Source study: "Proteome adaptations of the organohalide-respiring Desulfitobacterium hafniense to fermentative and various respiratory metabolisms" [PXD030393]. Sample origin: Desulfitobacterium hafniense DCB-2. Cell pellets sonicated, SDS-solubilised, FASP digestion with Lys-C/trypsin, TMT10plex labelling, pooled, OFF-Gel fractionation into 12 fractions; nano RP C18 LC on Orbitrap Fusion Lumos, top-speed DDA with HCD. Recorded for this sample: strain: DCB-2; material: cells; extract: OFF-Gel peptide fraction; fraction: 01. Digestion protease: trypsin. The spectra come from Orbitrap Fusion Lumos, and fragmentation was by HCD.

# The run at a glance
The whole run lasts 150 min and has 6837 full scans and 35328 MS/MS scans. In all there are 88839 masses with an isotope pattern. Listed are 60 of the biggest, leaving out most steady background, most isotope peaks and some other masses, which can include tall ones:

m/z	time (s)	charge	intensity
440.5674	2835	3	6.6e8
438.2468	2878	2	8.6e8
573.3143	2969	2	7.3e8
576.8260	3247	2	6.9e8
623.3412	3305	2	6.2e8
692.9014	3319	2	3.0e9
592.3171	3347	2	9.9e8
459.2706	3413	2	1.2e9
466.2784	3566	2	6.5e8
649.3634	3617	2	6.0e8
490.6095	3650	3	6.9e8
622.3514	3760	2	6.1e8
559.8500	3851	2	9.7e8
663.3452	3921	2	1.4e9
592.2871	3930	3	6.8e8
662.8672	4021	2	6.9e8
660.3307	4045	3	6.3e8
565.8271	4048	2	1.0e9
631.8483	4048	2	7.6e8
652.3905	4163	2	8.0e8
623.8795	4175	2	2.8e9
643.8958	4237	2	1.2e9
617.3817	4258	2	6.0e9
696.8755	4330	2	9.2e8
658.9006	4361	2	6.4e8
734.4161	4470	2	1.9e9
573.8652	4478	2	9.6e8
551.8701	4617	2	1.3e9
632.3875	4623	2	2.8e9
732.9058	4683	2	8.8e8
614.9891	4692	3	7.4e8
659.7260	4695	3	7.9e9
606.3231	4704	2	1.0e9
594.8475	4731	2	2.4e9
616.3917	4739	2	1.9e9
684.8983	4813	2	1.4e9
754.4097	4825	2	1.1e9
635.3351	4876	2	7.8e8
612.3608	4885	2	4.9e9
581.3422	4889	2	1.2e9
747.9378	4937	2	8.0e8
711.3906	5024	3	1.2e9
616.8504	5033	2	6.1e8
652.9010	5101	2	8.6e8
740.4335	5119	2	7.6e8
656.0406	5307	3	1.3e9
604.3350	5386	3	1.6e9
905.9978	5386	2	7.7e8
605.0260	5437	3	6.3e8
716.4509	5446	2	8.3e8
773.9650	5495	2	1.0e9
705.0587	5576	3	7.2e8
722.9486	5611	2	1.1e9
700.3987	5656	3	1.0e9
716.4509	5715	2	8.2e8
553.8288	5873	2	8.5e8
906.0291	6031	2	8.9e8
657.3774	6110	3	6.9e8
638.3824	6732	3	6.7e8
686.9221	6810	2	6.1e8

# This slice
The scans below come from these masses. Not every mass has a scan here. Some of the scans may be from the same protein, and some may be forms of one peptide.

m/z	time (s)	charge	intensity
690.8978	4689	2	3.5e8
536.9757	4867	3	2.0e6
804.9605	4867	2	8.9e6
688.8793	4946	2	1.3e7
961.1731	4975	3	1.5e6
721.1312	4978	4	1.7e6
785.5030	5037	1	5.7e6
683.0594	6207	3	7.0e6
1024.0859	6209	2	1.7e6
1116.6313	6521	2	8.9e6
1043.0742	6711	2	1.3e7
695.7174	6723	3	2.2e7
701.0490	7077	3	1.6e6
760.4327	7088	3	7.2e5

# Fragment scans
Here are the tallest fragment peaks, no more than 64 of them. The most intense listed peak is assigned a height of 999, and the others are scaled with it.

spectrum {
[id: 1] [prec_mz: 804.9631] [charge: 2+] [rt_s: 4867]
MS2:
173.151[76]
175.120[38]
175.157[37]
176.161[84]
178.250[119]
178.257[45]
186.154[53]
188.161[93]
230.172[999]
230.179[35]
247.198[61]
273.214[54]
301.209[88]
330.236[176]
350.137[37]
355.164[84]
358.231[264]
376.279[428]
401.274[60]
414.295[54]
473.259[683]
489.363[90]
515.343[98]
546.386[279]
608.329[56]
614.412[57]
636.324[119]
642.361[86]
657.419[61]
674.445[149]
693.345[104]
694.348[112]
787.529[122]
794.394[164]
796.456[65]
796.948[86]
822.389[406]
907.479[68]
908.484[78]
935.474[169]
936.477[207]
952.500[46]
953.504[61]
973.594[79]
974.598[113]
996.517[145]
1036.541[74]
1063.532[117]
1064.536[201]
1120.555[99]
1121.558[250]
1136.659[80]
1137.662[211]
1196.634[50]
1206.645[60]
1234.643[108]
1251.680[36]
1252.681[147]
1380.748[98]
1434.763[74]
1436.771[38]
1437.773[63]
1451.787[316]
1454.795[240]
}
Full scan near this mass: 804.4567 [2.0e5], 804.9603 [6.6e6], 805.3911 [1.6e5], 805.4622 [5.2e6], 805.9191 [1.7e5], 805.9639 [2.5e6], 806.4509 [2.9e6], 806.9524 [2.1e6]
Marked peaks:
  376.279 y1 +K(tmt)
  489.363 y2 +L
  546.386 y3 +G
  674.445 y4 +Q
  787.529 y5 +L
  973.594 y7 +GE
  1136.659 y8 +Y
  1251.680 y9 +D
  358.231 b1 +(tmt)-Q
  473.259 b2 +D
  636.324 b3 +Y
  693.345 b4 +G
  822.389 b5 +E
  935.474 b6 +L
  1063.532 b7 +Q
  1120.555 b8 +G
  657.419 y4-NH3
  330.236 a1
  608.329 a3
  794.394 a5
  907.479 a6
  350.137 internal YGE
  230.172 cleaved tag
  908.484 a6 iso1
Assignment: (tmt)-QDYGELQGLK(tmt) (prob. 99%)

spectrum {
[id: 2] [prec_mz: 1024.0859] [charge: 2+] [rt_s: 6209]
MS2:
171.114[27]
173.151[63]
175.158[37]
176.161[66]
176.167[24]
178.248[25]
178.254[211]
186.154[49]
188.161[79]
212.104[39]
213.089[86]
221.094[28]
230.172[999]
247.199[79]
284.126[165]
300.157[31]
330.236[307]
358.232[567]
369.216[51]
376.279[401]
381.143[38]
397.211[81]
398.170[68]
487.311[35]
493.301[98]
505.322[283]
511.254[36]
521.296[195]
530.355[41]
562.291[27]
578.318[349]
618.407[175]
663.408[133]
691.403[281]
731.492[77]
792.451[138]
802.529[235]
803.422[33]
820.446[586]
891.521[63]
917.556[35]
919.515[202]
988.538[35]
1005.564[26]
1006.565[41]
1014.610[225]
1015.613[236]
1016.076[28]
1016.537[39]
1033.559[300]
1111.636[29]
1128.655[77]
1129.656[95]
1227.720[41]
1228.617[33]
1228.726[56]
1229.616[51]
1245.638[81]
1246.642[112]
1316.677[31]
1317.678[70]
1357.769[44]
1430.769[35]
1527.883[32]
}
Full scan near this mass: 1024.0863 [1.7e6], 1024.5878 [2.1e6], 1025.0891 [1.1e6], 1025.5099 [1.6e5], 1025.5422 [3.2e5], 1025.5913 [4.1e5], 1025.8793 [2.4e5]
Marked peaks:
  376.279 y1 +K(tmt)
  505.322 y2 +E
  618.407 y3 +I
  731.492 y4 +L
  802.529 y5 +A
  917.556 y6 +D
  1014.610 y7 +P
  1128.655 y8 +N
  1227.720 y9 +V
  358.232 b1 +(tmt)-Q
  521.296 b2 +Y
  578.318 b3 +G
  691.403 b4 +L
  820.446 b5 +E
  919.515 b6 +V
  1033.559 b7 +N
  1245.638 b9 +PD
  1316.677 b10 +A
  487.311 y2-H2O
  1111.636 y8-NH3
  803.422 b5-NH3
  1016.537 b7-NH3
  1228.617 b9-NH3
  330.236 a1
  493.301 a2
  663.408 a4
  792.451 a5
  891.521 a6
  1005.564 a7
  171.114 internal GL
  212.104 internal NP
  213.089 internal PD
  221.094 internal YG
  284.126 internal PDA
  300.157 internal GLE
  397.211 internal PDAL
  398.170 internal NPDA
  230.172 cleaved tag
  1015.613 y7 iso1
  1129.656 y8 iso1
  1228.726 y9 iso1
  1246.642 b9 iso1
Assignment: (tmt)-QYGLEVNPDALIEK(tmt) (prob. 99%)

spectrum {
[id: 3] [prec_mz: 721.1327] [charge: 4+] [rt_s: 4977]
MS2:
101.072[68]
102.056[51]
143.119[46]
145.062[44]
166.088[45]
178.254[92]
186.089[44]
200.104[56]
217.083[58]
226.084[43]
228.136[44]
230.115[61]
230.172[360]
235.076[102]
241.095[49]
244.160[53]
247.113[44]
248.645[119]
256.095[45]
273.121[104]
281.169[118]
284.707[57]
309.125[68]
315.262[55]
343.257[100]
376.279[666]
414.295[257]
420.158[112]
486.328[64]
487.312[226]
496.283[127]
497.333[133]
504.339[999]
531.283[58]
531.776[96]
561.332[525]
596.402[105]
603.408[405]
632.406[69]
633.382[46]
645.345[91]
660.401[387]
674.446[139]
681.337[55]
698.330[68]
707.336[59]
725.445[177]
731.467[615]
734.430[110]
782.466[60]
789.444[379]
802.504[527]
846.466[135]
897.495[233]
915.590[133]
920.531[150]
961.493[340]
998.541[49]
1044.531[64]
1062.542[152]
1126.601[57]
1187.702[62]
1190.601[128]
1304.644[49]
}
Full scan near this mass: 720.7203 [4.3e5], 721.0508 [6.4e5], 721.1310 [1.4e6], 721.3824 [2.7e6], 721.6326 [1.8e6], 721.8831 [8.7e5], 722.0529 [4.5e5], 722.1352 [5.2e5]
Marked peaks:
  376.279 y1 +K(tmt)
  504.339 y2 +Q
  603.408 y3 +V
  674.446 y4 +A
  731.467 y5 +G
  802.504 y6 +A
  915.590 y7 +I
  1187.702 y10 +SGQ
  343.257 b1 +(tmt)-L
  414.295 b2 +A
  561.332 b3 +M(ox)
  660.401 b4 +V
  789.444 b5 +E
  846.466 b6 +G
  961.493 b7 +D
  1062.542 b8 +T
  1190.601 b9 +Q
  1304.644 b10 +N
  486.328 y2-H2O
  487.312 y2-NH3
  244.160 y2-NH3^2
  497.333 b3-CH4SO
  596.402 b4-CH4SO
  725.445 b5-CH4SO
  782.466 b6-CH4SO
  897.495 b7-CH4SO
  998.541 b8-CH4SO
  1044.531 b8-H2O
  1126.601 b9-CH4SO
  315.262 a1
  632.406 a4
  145.062 internal GS
  186.089 internal GQ
  200.104 internal AGA
  217.083 internal DT
  228.136 internal VQ
  230.115 internal TQ
  235.076 internal M(ox)S
  247.113 internal M(ox)V
  273.121 internal SGQ
  420.158 internal M(ox)SGQ
  101.072 imm. Q
  102.056 imm. E
  230.172 cleaved tag
Assignment: (tmt)-LAM(ox)VEGDTQNGSVM(ox)SGQIAGAVQK(tmt) (prob. 99%)

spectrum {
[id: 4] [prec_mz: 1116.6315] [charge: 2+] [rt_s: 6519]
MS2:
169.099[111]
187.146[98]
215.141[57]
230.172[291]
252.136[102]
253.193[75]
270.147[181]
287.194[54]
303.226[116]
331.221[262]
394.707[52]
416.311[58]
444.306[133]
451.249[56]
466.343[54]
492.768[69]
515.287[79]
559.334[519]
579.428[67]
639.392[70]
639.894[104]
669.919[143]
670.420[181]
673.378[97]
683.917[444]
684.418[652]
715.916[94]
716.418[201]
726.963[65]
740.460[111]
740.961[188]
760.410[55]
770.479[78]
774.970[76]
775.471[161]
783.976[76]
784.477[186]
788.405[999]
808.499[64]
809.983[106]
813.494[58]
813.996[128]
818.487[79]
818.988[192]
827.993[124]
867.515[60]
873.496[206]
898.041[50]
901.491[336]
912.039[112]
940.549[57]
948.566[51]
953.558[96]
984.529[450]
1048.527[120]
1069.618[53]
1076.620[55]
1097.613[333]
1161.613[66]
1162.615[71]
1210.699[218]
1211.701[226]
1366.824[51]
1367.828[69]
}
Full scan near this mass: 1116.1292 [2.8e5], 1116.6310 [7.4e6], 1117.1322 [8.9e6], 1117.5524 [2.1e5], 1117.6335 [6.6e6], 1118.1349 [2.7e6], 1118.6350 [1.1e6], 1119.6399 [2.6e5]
Marked peaks: nothing assigned
Assignment: no confident match

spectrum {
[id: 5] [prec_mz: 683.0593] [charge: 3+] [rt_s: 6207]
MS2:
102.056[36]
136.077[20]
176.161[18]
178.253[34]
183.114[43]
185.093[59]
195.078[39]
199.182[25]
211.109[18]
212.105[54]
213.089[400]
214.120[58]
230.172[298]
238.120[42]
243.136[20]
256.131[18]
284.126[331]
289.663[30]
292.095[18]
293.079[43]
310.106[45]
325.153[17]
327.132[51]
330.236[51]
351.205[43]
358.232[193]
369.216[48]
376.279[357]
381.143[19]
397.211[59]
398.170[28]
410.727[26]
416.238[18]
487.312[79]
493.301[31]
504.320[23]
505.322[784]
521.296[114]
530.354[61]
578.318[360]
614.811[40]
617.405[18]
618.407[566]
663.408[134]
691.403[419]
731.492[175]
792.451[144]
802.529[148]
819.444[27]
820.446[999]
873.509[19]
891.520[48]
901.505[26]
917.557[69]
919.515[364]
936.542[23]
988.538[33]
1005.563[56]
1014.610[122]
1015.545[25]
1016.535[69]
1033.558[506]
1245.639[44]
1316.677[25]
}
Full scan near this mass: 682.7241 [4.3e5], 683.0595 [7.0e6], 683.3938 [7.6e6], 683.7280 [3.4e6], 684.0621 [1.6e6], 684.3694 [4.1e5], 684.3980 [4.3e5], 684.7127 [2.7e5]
The same neutral mass as scan 2, in a different charge state and at about the same time. Recurring here: that scan's b10, y1, y2, y3, y4, y5, y6 and y7.
Marked peaks:
  376.279 y1 +K(tmt)
  505.322 y2 +E
  618.407 y3 +I
  731.492 y4 +L
  802.529 y5 +A
  917.557 y6 +D
  1014.610 y7 +P
  358.232 b1 +(tmt)-Q
  521.296 b2 +Y
  578.318 b3 +G
  691.403 b4 +L
  820.446 b5 +E
  919.515 b6 +V
  1033.558 b7 +N
  1245.639 b9 +PD
  1316.677 b10 +A
  487.312 y2-H2O
  901.505 b6-H2O
  1015.545 b7-H2O
  1016.535 b7-NH3
  330.236 a1
  493.301 a2
  663.408 a4
  792.451 a5
  891.520 a6
  1005.563 a7
  185.093 internal PD-CO
  212.105 internal NP
  213.089 internal PD
  214.120 internal VN
  243.136 internal LE
  284.126 internal PDA
  327.132 internal NPD
  397.211 internal PDAL
  398.170 internal NPDA
  102.056 imm. E
  136.077 imm. Y
  230.172 cleaved tag
Assignment: (tmt)-QYGLEVNPDALIEK(tmt) (prob. 99%)

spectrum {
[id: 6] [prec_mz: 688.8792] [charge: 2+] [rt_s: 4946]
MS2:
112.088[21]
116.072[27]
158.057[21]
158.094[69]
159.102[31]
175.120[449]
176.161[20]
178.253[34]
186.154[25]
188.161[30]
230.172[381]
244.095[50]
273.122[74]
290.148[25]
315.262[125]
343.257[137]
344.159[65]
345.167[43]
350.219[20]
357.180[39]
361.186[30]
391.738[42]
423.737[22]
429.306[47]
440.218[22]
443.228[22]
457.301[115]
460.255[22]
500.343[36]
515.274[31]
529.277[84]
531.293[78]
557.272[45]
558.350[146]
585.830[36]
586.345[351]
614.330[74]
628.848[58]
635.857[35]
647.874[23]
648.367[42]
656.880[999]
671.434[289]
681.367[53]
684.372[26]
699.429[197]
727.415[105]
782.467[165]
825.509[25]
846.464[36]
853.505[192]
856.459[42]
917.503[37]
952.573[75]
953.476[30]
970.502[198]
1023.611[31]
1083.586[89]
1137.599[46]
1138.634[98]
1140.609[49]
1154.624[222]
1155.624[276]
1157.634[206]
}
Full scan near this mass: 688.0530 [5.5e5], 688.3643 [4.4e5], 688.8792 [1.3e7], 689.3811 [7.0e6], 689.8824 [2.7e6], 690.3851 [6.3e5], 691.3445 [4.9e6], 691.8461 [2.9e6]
Marked peaks:
  175.120 y1 +R
  290.148 y2 +D
  361.186 y3 +A
  460.255 y4 +V
  531.293 y5 +A
  343.257 b1 +(tmt)-L
  457.301 b2 +N
  586.345 b3 +E
  699.429 b4 +I
  846.464 b5 +M(ox)
  917.503 b6 +A
  158.094 y1-NH3
  273.122 y2-NH3
  344.159 y3-NH3
  443.228 y4-NH3
  614.330 y6-CH4SO
  727.415 y7-CH4SO
  856.459 y8-CH4SO
  970.502 y9-CH4SO
  782.467 b5-CH4SO
  853.505 b6-CH4SO
  952.573 b7-CH4SO
  1023.611 b8-CH4SO
  1138.634 b9-CH4SO
  315.262 a1
  429.306 a2
  558.350 a3
  671.434 a4
  656.880 p-CH4SO^2
  357.180 internal NEI
  112.088 imm. R-NH3
  230.172 cleaved tag
Assignment: (tmt)-LNEIM(ox)AVADR (prob. 99%)

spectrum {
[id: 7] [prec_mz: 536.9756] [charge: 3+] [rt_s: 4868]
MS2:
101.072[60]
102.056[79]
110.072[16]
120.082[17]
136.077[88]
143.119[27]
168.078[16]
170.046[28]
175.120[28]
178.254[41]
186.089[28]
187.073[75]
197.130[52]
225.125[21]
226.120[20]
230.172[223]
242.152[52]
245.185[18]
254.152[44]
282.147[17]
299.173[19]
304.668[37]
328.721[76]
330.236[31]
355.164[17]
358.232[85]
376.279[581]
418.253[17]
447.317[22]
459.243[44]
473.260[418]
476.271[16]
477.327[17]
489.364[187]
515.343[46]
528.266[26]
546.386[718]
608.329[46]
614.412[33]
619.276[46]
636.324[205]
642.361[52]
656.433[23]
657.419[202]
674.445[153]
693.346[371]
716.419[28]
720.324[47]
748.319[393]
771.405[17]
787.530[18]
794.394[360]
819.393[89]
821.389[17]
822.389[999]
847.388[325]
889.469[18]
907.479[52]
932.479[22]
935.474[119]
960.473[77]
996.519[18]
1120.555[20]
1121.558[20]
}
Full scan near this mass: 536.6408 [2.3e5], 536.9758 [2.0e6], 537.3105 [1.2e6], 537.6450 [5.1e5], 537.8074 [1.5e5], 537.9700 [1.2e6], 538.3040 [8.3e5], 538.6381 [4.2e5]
The same neutral mass as scan 1, at another charge and at about the same time. The peaks in common include that scan's b5, b6, b8, y1, y2, y3, y4 and y5.
Marked peaks:
  376.279 y1 +K(tmt)
  489.364 y2 +L
  245.185 y2^2
  546.386 y3 +G
  674.445 y4 +Q
  787.530 y5 +L
  358.232 b1 +(tmt)-Q
  473.260 b2 +D
  636.324 b3 +Y
  693.346 b4 +G
  822.389 b5 +E
  935.474 b6 +L
  1120.555 b8 +QG
  656.433 y4-H2O
  657.419 y4-NH3
  330.236 a1
  608.329 a3
  794.394 a5
  907.479 a6
  186.089 internal QG
  187.073 internal GE
  242.152 internal LQ
  299.173 internal LQG
  101.072 imm. Q
  102.056 imm. E
  136.077 imm. Y
  230.172 cleaved tag
  1121.558 b8 iso1
Assignment: (tmt)-QDYGELQGLK(tmt) (prob. 99%)

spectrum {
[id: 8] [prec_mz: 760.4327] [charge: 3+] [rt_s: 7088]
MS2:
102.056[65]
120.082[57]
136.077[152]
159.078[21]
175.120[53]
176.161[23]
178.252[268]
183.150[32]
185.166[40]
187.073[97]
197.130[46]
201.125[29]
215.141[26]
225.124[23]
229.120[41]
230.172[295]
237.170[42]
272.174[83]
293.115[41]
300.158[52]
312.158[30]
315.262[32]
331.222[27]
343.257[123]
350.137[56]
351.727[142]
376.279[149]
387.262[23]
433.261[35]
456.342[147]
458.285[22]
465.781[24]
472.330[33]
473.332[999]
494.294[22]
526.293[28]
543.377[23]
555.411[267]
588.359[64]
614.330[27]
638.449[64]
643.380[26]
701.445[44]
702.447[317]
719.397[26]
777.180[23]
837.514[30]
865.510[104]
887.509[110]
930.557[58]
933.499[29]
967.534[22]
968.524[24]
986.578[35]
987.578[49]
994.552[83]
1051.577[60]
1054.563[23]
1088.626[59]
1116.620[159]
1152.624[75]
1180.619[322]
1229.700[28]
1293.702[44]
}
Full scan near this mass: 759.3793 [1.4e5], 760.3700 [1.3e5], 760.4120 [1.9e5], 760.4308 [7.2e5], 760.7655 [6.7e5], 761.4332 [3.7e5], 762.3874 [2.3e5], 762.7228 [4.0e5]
Marked peaks:
  376.279 y1 +K(tmt)
  473.332 y2 +P
  237.170 y2^2
  588.359 y3 +D
  701.445 y4 +L
  887.509 y6 +GE
  986.578 y7 +V
  343.257 b1 +(tmt)-I
  456.342 b2 +L
  555.411 b3 +V
  702.447 b4 +M(ox)
  865.510 b5 +Y
  994.552 b6 +E
  1051.577 b7 +G
  1180.619 b8 +E
  1293.702 b9 +I
  638.449 b4-CH4SO
  930.557 b6-CH4SO
  987.578 b7-CH4SO
  1116.620 b8-CH4SO
  1229.700 b9-CH4SO
  315.262 a1
  837.514 a5
  1152.624 a8
  159.078 internal EG-CO
  187.073 internal EG
  201.125 internal LD-CO
  229.120 internal LD
  293.115 internal YE
  300.158 internal GEI
  350.137 internal YEG
  102.056 imm. E
  136.077 imm. Y
  230.172 cleaved tag
Assignment: (tmt)-ILVM(ox)YEGEIVGELDPK(tmt) (prob. 99%)

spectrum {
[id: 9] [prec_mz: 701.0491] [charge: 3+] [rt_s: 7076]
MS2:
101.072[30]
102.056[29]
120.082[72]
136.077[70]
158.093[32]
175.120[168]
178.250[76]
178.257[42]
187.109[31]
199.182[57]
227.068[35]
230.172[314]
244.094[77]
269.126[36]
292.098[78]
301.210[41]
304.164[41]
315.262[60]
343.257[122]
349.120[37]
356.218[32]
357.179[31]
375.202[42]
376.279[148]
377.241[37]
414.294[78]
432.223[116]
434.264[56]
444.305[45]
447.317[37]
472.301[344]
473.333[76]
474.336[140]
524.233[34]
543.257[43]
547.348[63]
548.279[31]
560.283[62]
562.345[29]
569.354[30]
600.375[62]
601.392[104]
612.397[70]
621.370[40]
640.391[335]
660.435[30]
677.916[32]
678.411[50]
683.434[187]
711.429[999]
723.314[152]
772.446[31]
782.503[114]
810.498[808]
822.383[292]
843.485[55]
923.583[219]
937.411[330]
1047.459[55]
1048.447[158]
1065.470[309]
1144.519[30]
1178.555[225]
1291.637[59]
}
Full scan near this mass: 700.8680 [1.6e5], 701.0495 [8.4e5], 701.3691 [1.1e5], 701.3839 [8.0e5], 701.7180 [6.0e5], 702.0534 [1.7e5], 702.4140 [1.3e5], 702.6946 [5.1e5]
Marked peaks:
  175.120 y1 +R
  304.164 y2 +E
  375.202 y3 +A
  432.223 y4 +G
  560.283 y5 +Q
  723.314 y6 +M(diox)
  822.383 y7 +V
  937.411 y8 +D
  1065.470 y9 +Q
  1178.555 y10 +I
  1291.637 y11 +I
  343.257 b1 +(tmt)-I
  472.301 b2 +E
  569.354 b3 +P
  640.391 b4 +A
  711.429 b5 +A
  810.498 b6 +V
  923.583 b7 +I
  158.093 y1-NH3
  543.257 y5-NH3
  1047.459 y9-H2O
  1048.447 y9-NH3
  524.233 y9-H2O^2
  315.262 a1
  444.305 a2
  612.397 a4
  683.434 a5
  782.503 a6
  244.094 internal QD
  292.098 internal M(diox)Q
  349.120 internal M(diox)QG
  357.179 internal IQD
  101.072 imm. Q
  102.056 imm. E
  230.172 cleaved tag
Assignment: (tmt)-IEPAAVIIQDVM(diox)QGAER (prob. 90%)

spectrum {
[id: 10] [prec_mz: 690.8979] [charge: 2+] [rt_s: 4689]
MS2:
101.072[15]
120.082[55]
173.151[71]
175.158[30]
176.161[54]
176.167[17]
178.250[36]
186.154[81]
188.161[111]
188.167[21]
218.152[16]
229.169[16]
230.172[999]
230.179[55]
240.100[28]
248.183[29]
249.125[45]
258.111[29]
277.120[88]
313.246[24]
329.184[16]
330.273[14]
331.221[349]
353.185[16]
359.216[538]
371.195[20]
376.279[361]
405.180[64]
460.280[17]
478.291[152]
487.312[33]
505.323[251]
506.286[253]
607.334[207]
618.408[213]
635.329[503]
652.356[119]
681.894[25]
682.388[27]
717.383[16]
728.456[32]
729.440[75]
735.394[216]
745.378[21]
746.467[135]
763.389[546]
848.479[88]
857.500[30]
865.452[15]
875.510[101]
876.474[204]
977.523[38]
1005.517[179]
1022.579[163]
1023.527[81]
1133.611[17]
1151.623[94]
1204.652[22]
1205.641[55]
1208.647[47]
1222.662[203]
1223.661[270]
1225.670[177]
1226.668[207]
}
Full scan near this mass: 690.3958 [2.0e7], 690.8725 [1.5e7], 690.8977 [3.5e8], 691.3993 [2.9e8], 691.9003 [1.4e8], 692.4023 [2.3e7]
Marked peaks:
  376.279 y1 +K(tmt)
  505.323 y2 +E
  618.408 y3 +L
  746.467 y4 +Q
  875.510 y5 +E
  1022.579 y6 +F
  359.216 b1 +(tmt)-E
  506.286 b2 +F
  635.329 b3 +E
  763.389 b4 +Q
  876.474 b5 +L
  1005.517 b6 +E
  487.312 y2-H2O
  728.456 y4-H2O
  729.440 y4-NH3
  857.500 y5-H2O
  745.378 b4-H2O
  331.221 a1
  478.291 a2
  607.334 a3
  735.394 a4
  848.479 a5
  977.523 a6
  681.894 p-H2O^2
  682.388 p-NH3^2
  240.100 internal EQ-H2O
  249.125 internal FE-CO
  258.111 internal EQ
  277.120 internal FE
  353.185 internal EQL-H2O
  371.195 internal EQL
  405.180 internal FEQ
  101.072 imm. Q
  120.082 imm. F
  230.172 cleaved tag
Assignment: (tmt)-EFEQLEK(tmt) (prob. 99%)

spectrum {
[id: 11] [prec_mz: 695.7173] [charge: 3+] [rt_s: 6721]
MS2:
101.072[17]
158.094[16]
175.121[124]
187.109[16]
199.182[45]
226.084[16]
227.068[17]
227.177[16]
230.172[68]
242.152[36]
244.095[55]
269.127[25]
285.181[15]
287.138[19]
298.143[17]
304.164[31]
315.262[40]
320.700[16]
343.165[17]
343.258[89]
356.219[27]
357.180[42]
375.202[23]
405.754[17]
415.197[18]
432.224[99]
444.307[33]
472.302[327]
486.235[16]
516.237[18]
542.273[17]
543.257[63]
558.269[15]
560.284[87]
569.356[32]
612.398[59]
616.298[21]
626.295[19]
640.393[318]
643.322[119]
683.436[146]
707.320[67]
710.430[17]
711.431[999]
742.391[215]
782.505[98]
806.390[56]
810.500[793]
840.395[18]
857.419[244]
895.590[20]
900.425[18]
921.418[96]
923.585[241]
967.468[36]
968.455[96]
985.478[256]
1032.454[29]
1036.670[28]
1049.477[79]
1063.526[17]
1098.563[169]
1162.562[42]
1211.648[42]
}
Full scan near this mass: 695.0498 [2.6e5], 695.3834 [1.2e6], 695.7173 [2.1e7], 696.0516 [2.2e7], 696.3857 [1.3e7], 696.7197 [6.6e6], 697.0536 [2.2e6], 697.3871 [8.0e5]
Against scan 9, this peptide measures about 16.00 Da lighter. Shared peaks include that scan's b5, b6, b7, y1, y2, y3, y4 and y5. Moved by the same mass: scan 9's y6 to 707.320, y7 to 806.390, y8 to 921.418, y9 to 1049.477, y10 to 1162.562.
Marked peaks:
  175.121 y1 +R
  304.164 y2 +E
  375.202 y3 +A
  432.224 y4 +G
  560.284 y5 +Q
  707.320 y6 +M(ox)
  806.390 y7 +V
  921.418 y8 +D
  1049.477 y9 +Q
  1162.562 y10 +I
  343.258 b1 +(tmt)-I
  472.302 b2 +E
  569.356 b3 +P
  640.393 b4 +A
  711.431 b5 +A
  810.500 b6 +V
  923.585 b7 +I
  1036.670 b8 +I
  158.094 y1-NH3
  287.138 y2-NH3
  415.197 y4-NH3
  542.273 y5-H2O
  543.257 y5-NH3
  643.322 y6-CH4SO
  742.391 y7-CH4SO
  857.419 y8-CH4SO
  985.478 y9-CH4SO
  1032.454 y9-NH3
  516.237 y9-H2O^2
  1098.563 y10-CH4SO
  1211.648 y11-CH4SO
  315.262 a1
  444.307 a2
  612.398 a4
  683.436 a5
  782.505 a6
  895.590 a7
  199.182 internal II-CO
  227.177 internal II
  242.152 internal IQ
  244.095 internal QD
  298.143 internal EPA
  343.165 internal QDV
  357.180 internal IQD
  101.072 imm. Q
  230.172 cleaved tag
Assignment: (tmt)-IEPAAVIIQDVM(ox)QGAER (prob. 99%)

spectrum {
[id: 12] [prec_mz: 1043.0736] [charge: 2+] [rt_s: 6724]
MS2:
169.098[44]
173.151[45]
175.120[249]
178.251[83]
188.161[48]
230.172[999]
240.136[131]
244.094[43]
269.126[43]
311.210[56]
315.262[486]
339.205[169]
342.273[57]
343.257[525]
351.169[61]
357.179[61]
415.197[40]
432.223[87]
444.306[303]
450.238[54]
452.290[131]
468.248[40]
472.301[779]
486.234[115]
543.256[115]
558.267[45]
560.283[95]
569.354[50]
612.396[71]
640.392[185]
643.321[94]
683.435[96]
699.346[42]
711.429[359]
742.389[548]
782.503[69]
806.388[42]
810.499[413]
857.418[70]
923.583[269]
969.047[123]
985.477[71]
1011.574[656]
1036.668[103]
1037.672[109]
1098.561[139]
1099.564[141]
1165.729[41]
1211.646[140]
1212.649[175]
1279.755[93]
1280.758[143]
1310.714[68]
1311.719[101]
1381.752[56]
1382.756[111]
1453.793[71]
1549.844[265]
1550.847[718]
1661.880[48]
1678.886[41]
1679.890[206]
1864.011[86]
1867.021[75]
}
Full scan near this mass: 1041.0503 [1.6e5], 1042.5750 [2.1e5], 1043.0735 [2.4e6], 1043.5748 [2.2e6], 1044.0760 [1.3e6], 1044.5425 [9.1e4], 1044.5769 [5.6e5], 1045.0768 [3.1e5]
The same neutral mass as scan 11, at another charge and at about the same time. The peaks in common include that scan's b5, b6, b7, b8, y1, y4, y5 and y7.
Marked peaks:
  175.120 y1 +R
  432.223 y4 +GAE
  560.283 y5 +Q
  806.388 y7 +VM(ox)
  343.257 b1 +(tmt)-I
  472.301 b2 +E
  569.354 b3 +P
  640.392 b4 +A
  711.429 b5 +A
  810.499 b6 +V
  923.583 b7 +I
  1036.668 b8 +I
  1279.755 b10 +QD
  415.197 y4-NH3
  543.256 y5-NH3
  643.321 y6-CH4SO
  742.389 y7-CH4SO
  857.418 y8-CH4SO
  985.477 y9-CH4SO
  1098.561 y10-CH4SO
  1211.646 y11-CH4SO
  1310.714 y12-CH4SO
  1381.752 y13-CH4SO
  1549.844 y15-CH4SO
  1678.886 y16-CH4SO
  315.262 a1
  444.306 a2
  612.396 a4
  683.435 a5
  782.503 a6
  240.136 internal PAA
  339.205 internal PAAV
  357.179 internal IQD
  452.290 internal PAAVI
  230.172 cleaved tag
  1037.672 b8 iso1
  1099.564 y10-CH4SO iso1
  1212.649 y11-CH4SO iso1
  1280.758 b10 iso1
  1311.719 y12-CH4SO iso1
Assignment: (tmt)-IEPAAVIIQDVM(ox)QGAER (prob. 99%)

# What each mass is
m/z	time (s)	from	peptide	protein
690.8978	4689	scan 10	(tmt)-EFEQLEK(tmt)	Probable nitronate monooxygenase (B8FRS5)
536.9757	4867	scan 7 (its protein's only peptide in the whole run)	(tmt)-QDYGELQGLK(tmt)	Cob(I)alamin adenosyltransferase (B8FYV8) (rests on one peptide)
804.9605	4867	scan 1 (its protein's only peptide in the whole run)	(tmt)-QDYGELQGLK(tmt)	Cob(I)alamin adenosyltransferase (B8FYV8) (rests on one peptide)
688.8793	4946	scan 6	(tmt)-LNEIM(ox)AVADR	ABC transporter related (B8FSS8)
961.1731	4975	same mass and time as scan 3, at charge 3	(tmt)-LAM(ox)VEGDTQNGSVM(ox)SGQIAGAVQK(tmt)	Probable nitronate monooxygenase (B8FRS5)
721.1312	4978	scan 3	(tmt)-LAM(ox)VEGDTQNGSVM(ox)SGQIAGAVQK(tmt)	Probable nitronate monooxygenase (B8FRS5)
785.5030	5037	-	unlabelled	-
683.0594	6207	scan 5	(tmt)-QYGLEVNPDALIEK(tmt)	ABC transporter related (B8FSS8)
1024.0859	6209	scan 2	(tmt)-QYGLEVNPDALIEK(tmt)	ABC transporter related (B8FSS8)
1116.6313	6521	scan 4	unlabelled	-
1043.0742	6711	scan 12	(tmt)-IEPAAVIIQDVM(ox)QGAER	Probable nitronate monooxygenase (B8FRS5)
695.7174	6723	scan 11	(tmt)-IEPAAVIIQDVM(ox)QGAER	Probable nitronate monooxygenase (B8FRS5)
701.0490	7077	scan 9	(tmt)-IEPAAVIIQDVM(diox)QGAER	Probable nitronate monooxygenase (B8FRS5)
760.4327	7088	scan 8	(tmt)-ILVM(ox)YEGEIVGELDPK(tmt)	ABC transporter related (B8FSS8)

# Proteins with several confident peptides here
- Scans 2, 5, 6 and 8: 3 peptides of ABC transporter related (Dhaf_2258, B8FSS8). These scans cover residues 128-141, 201-210 and 474-489 of its 514 residues.
- Scans 3, 9, 10, 11 and 12: 3 peptides of Probable nitronate monooxygenase (Dhaf_3819, B8FRS5). These scans cover residues 240-246 and 264-304 of its 315 residues.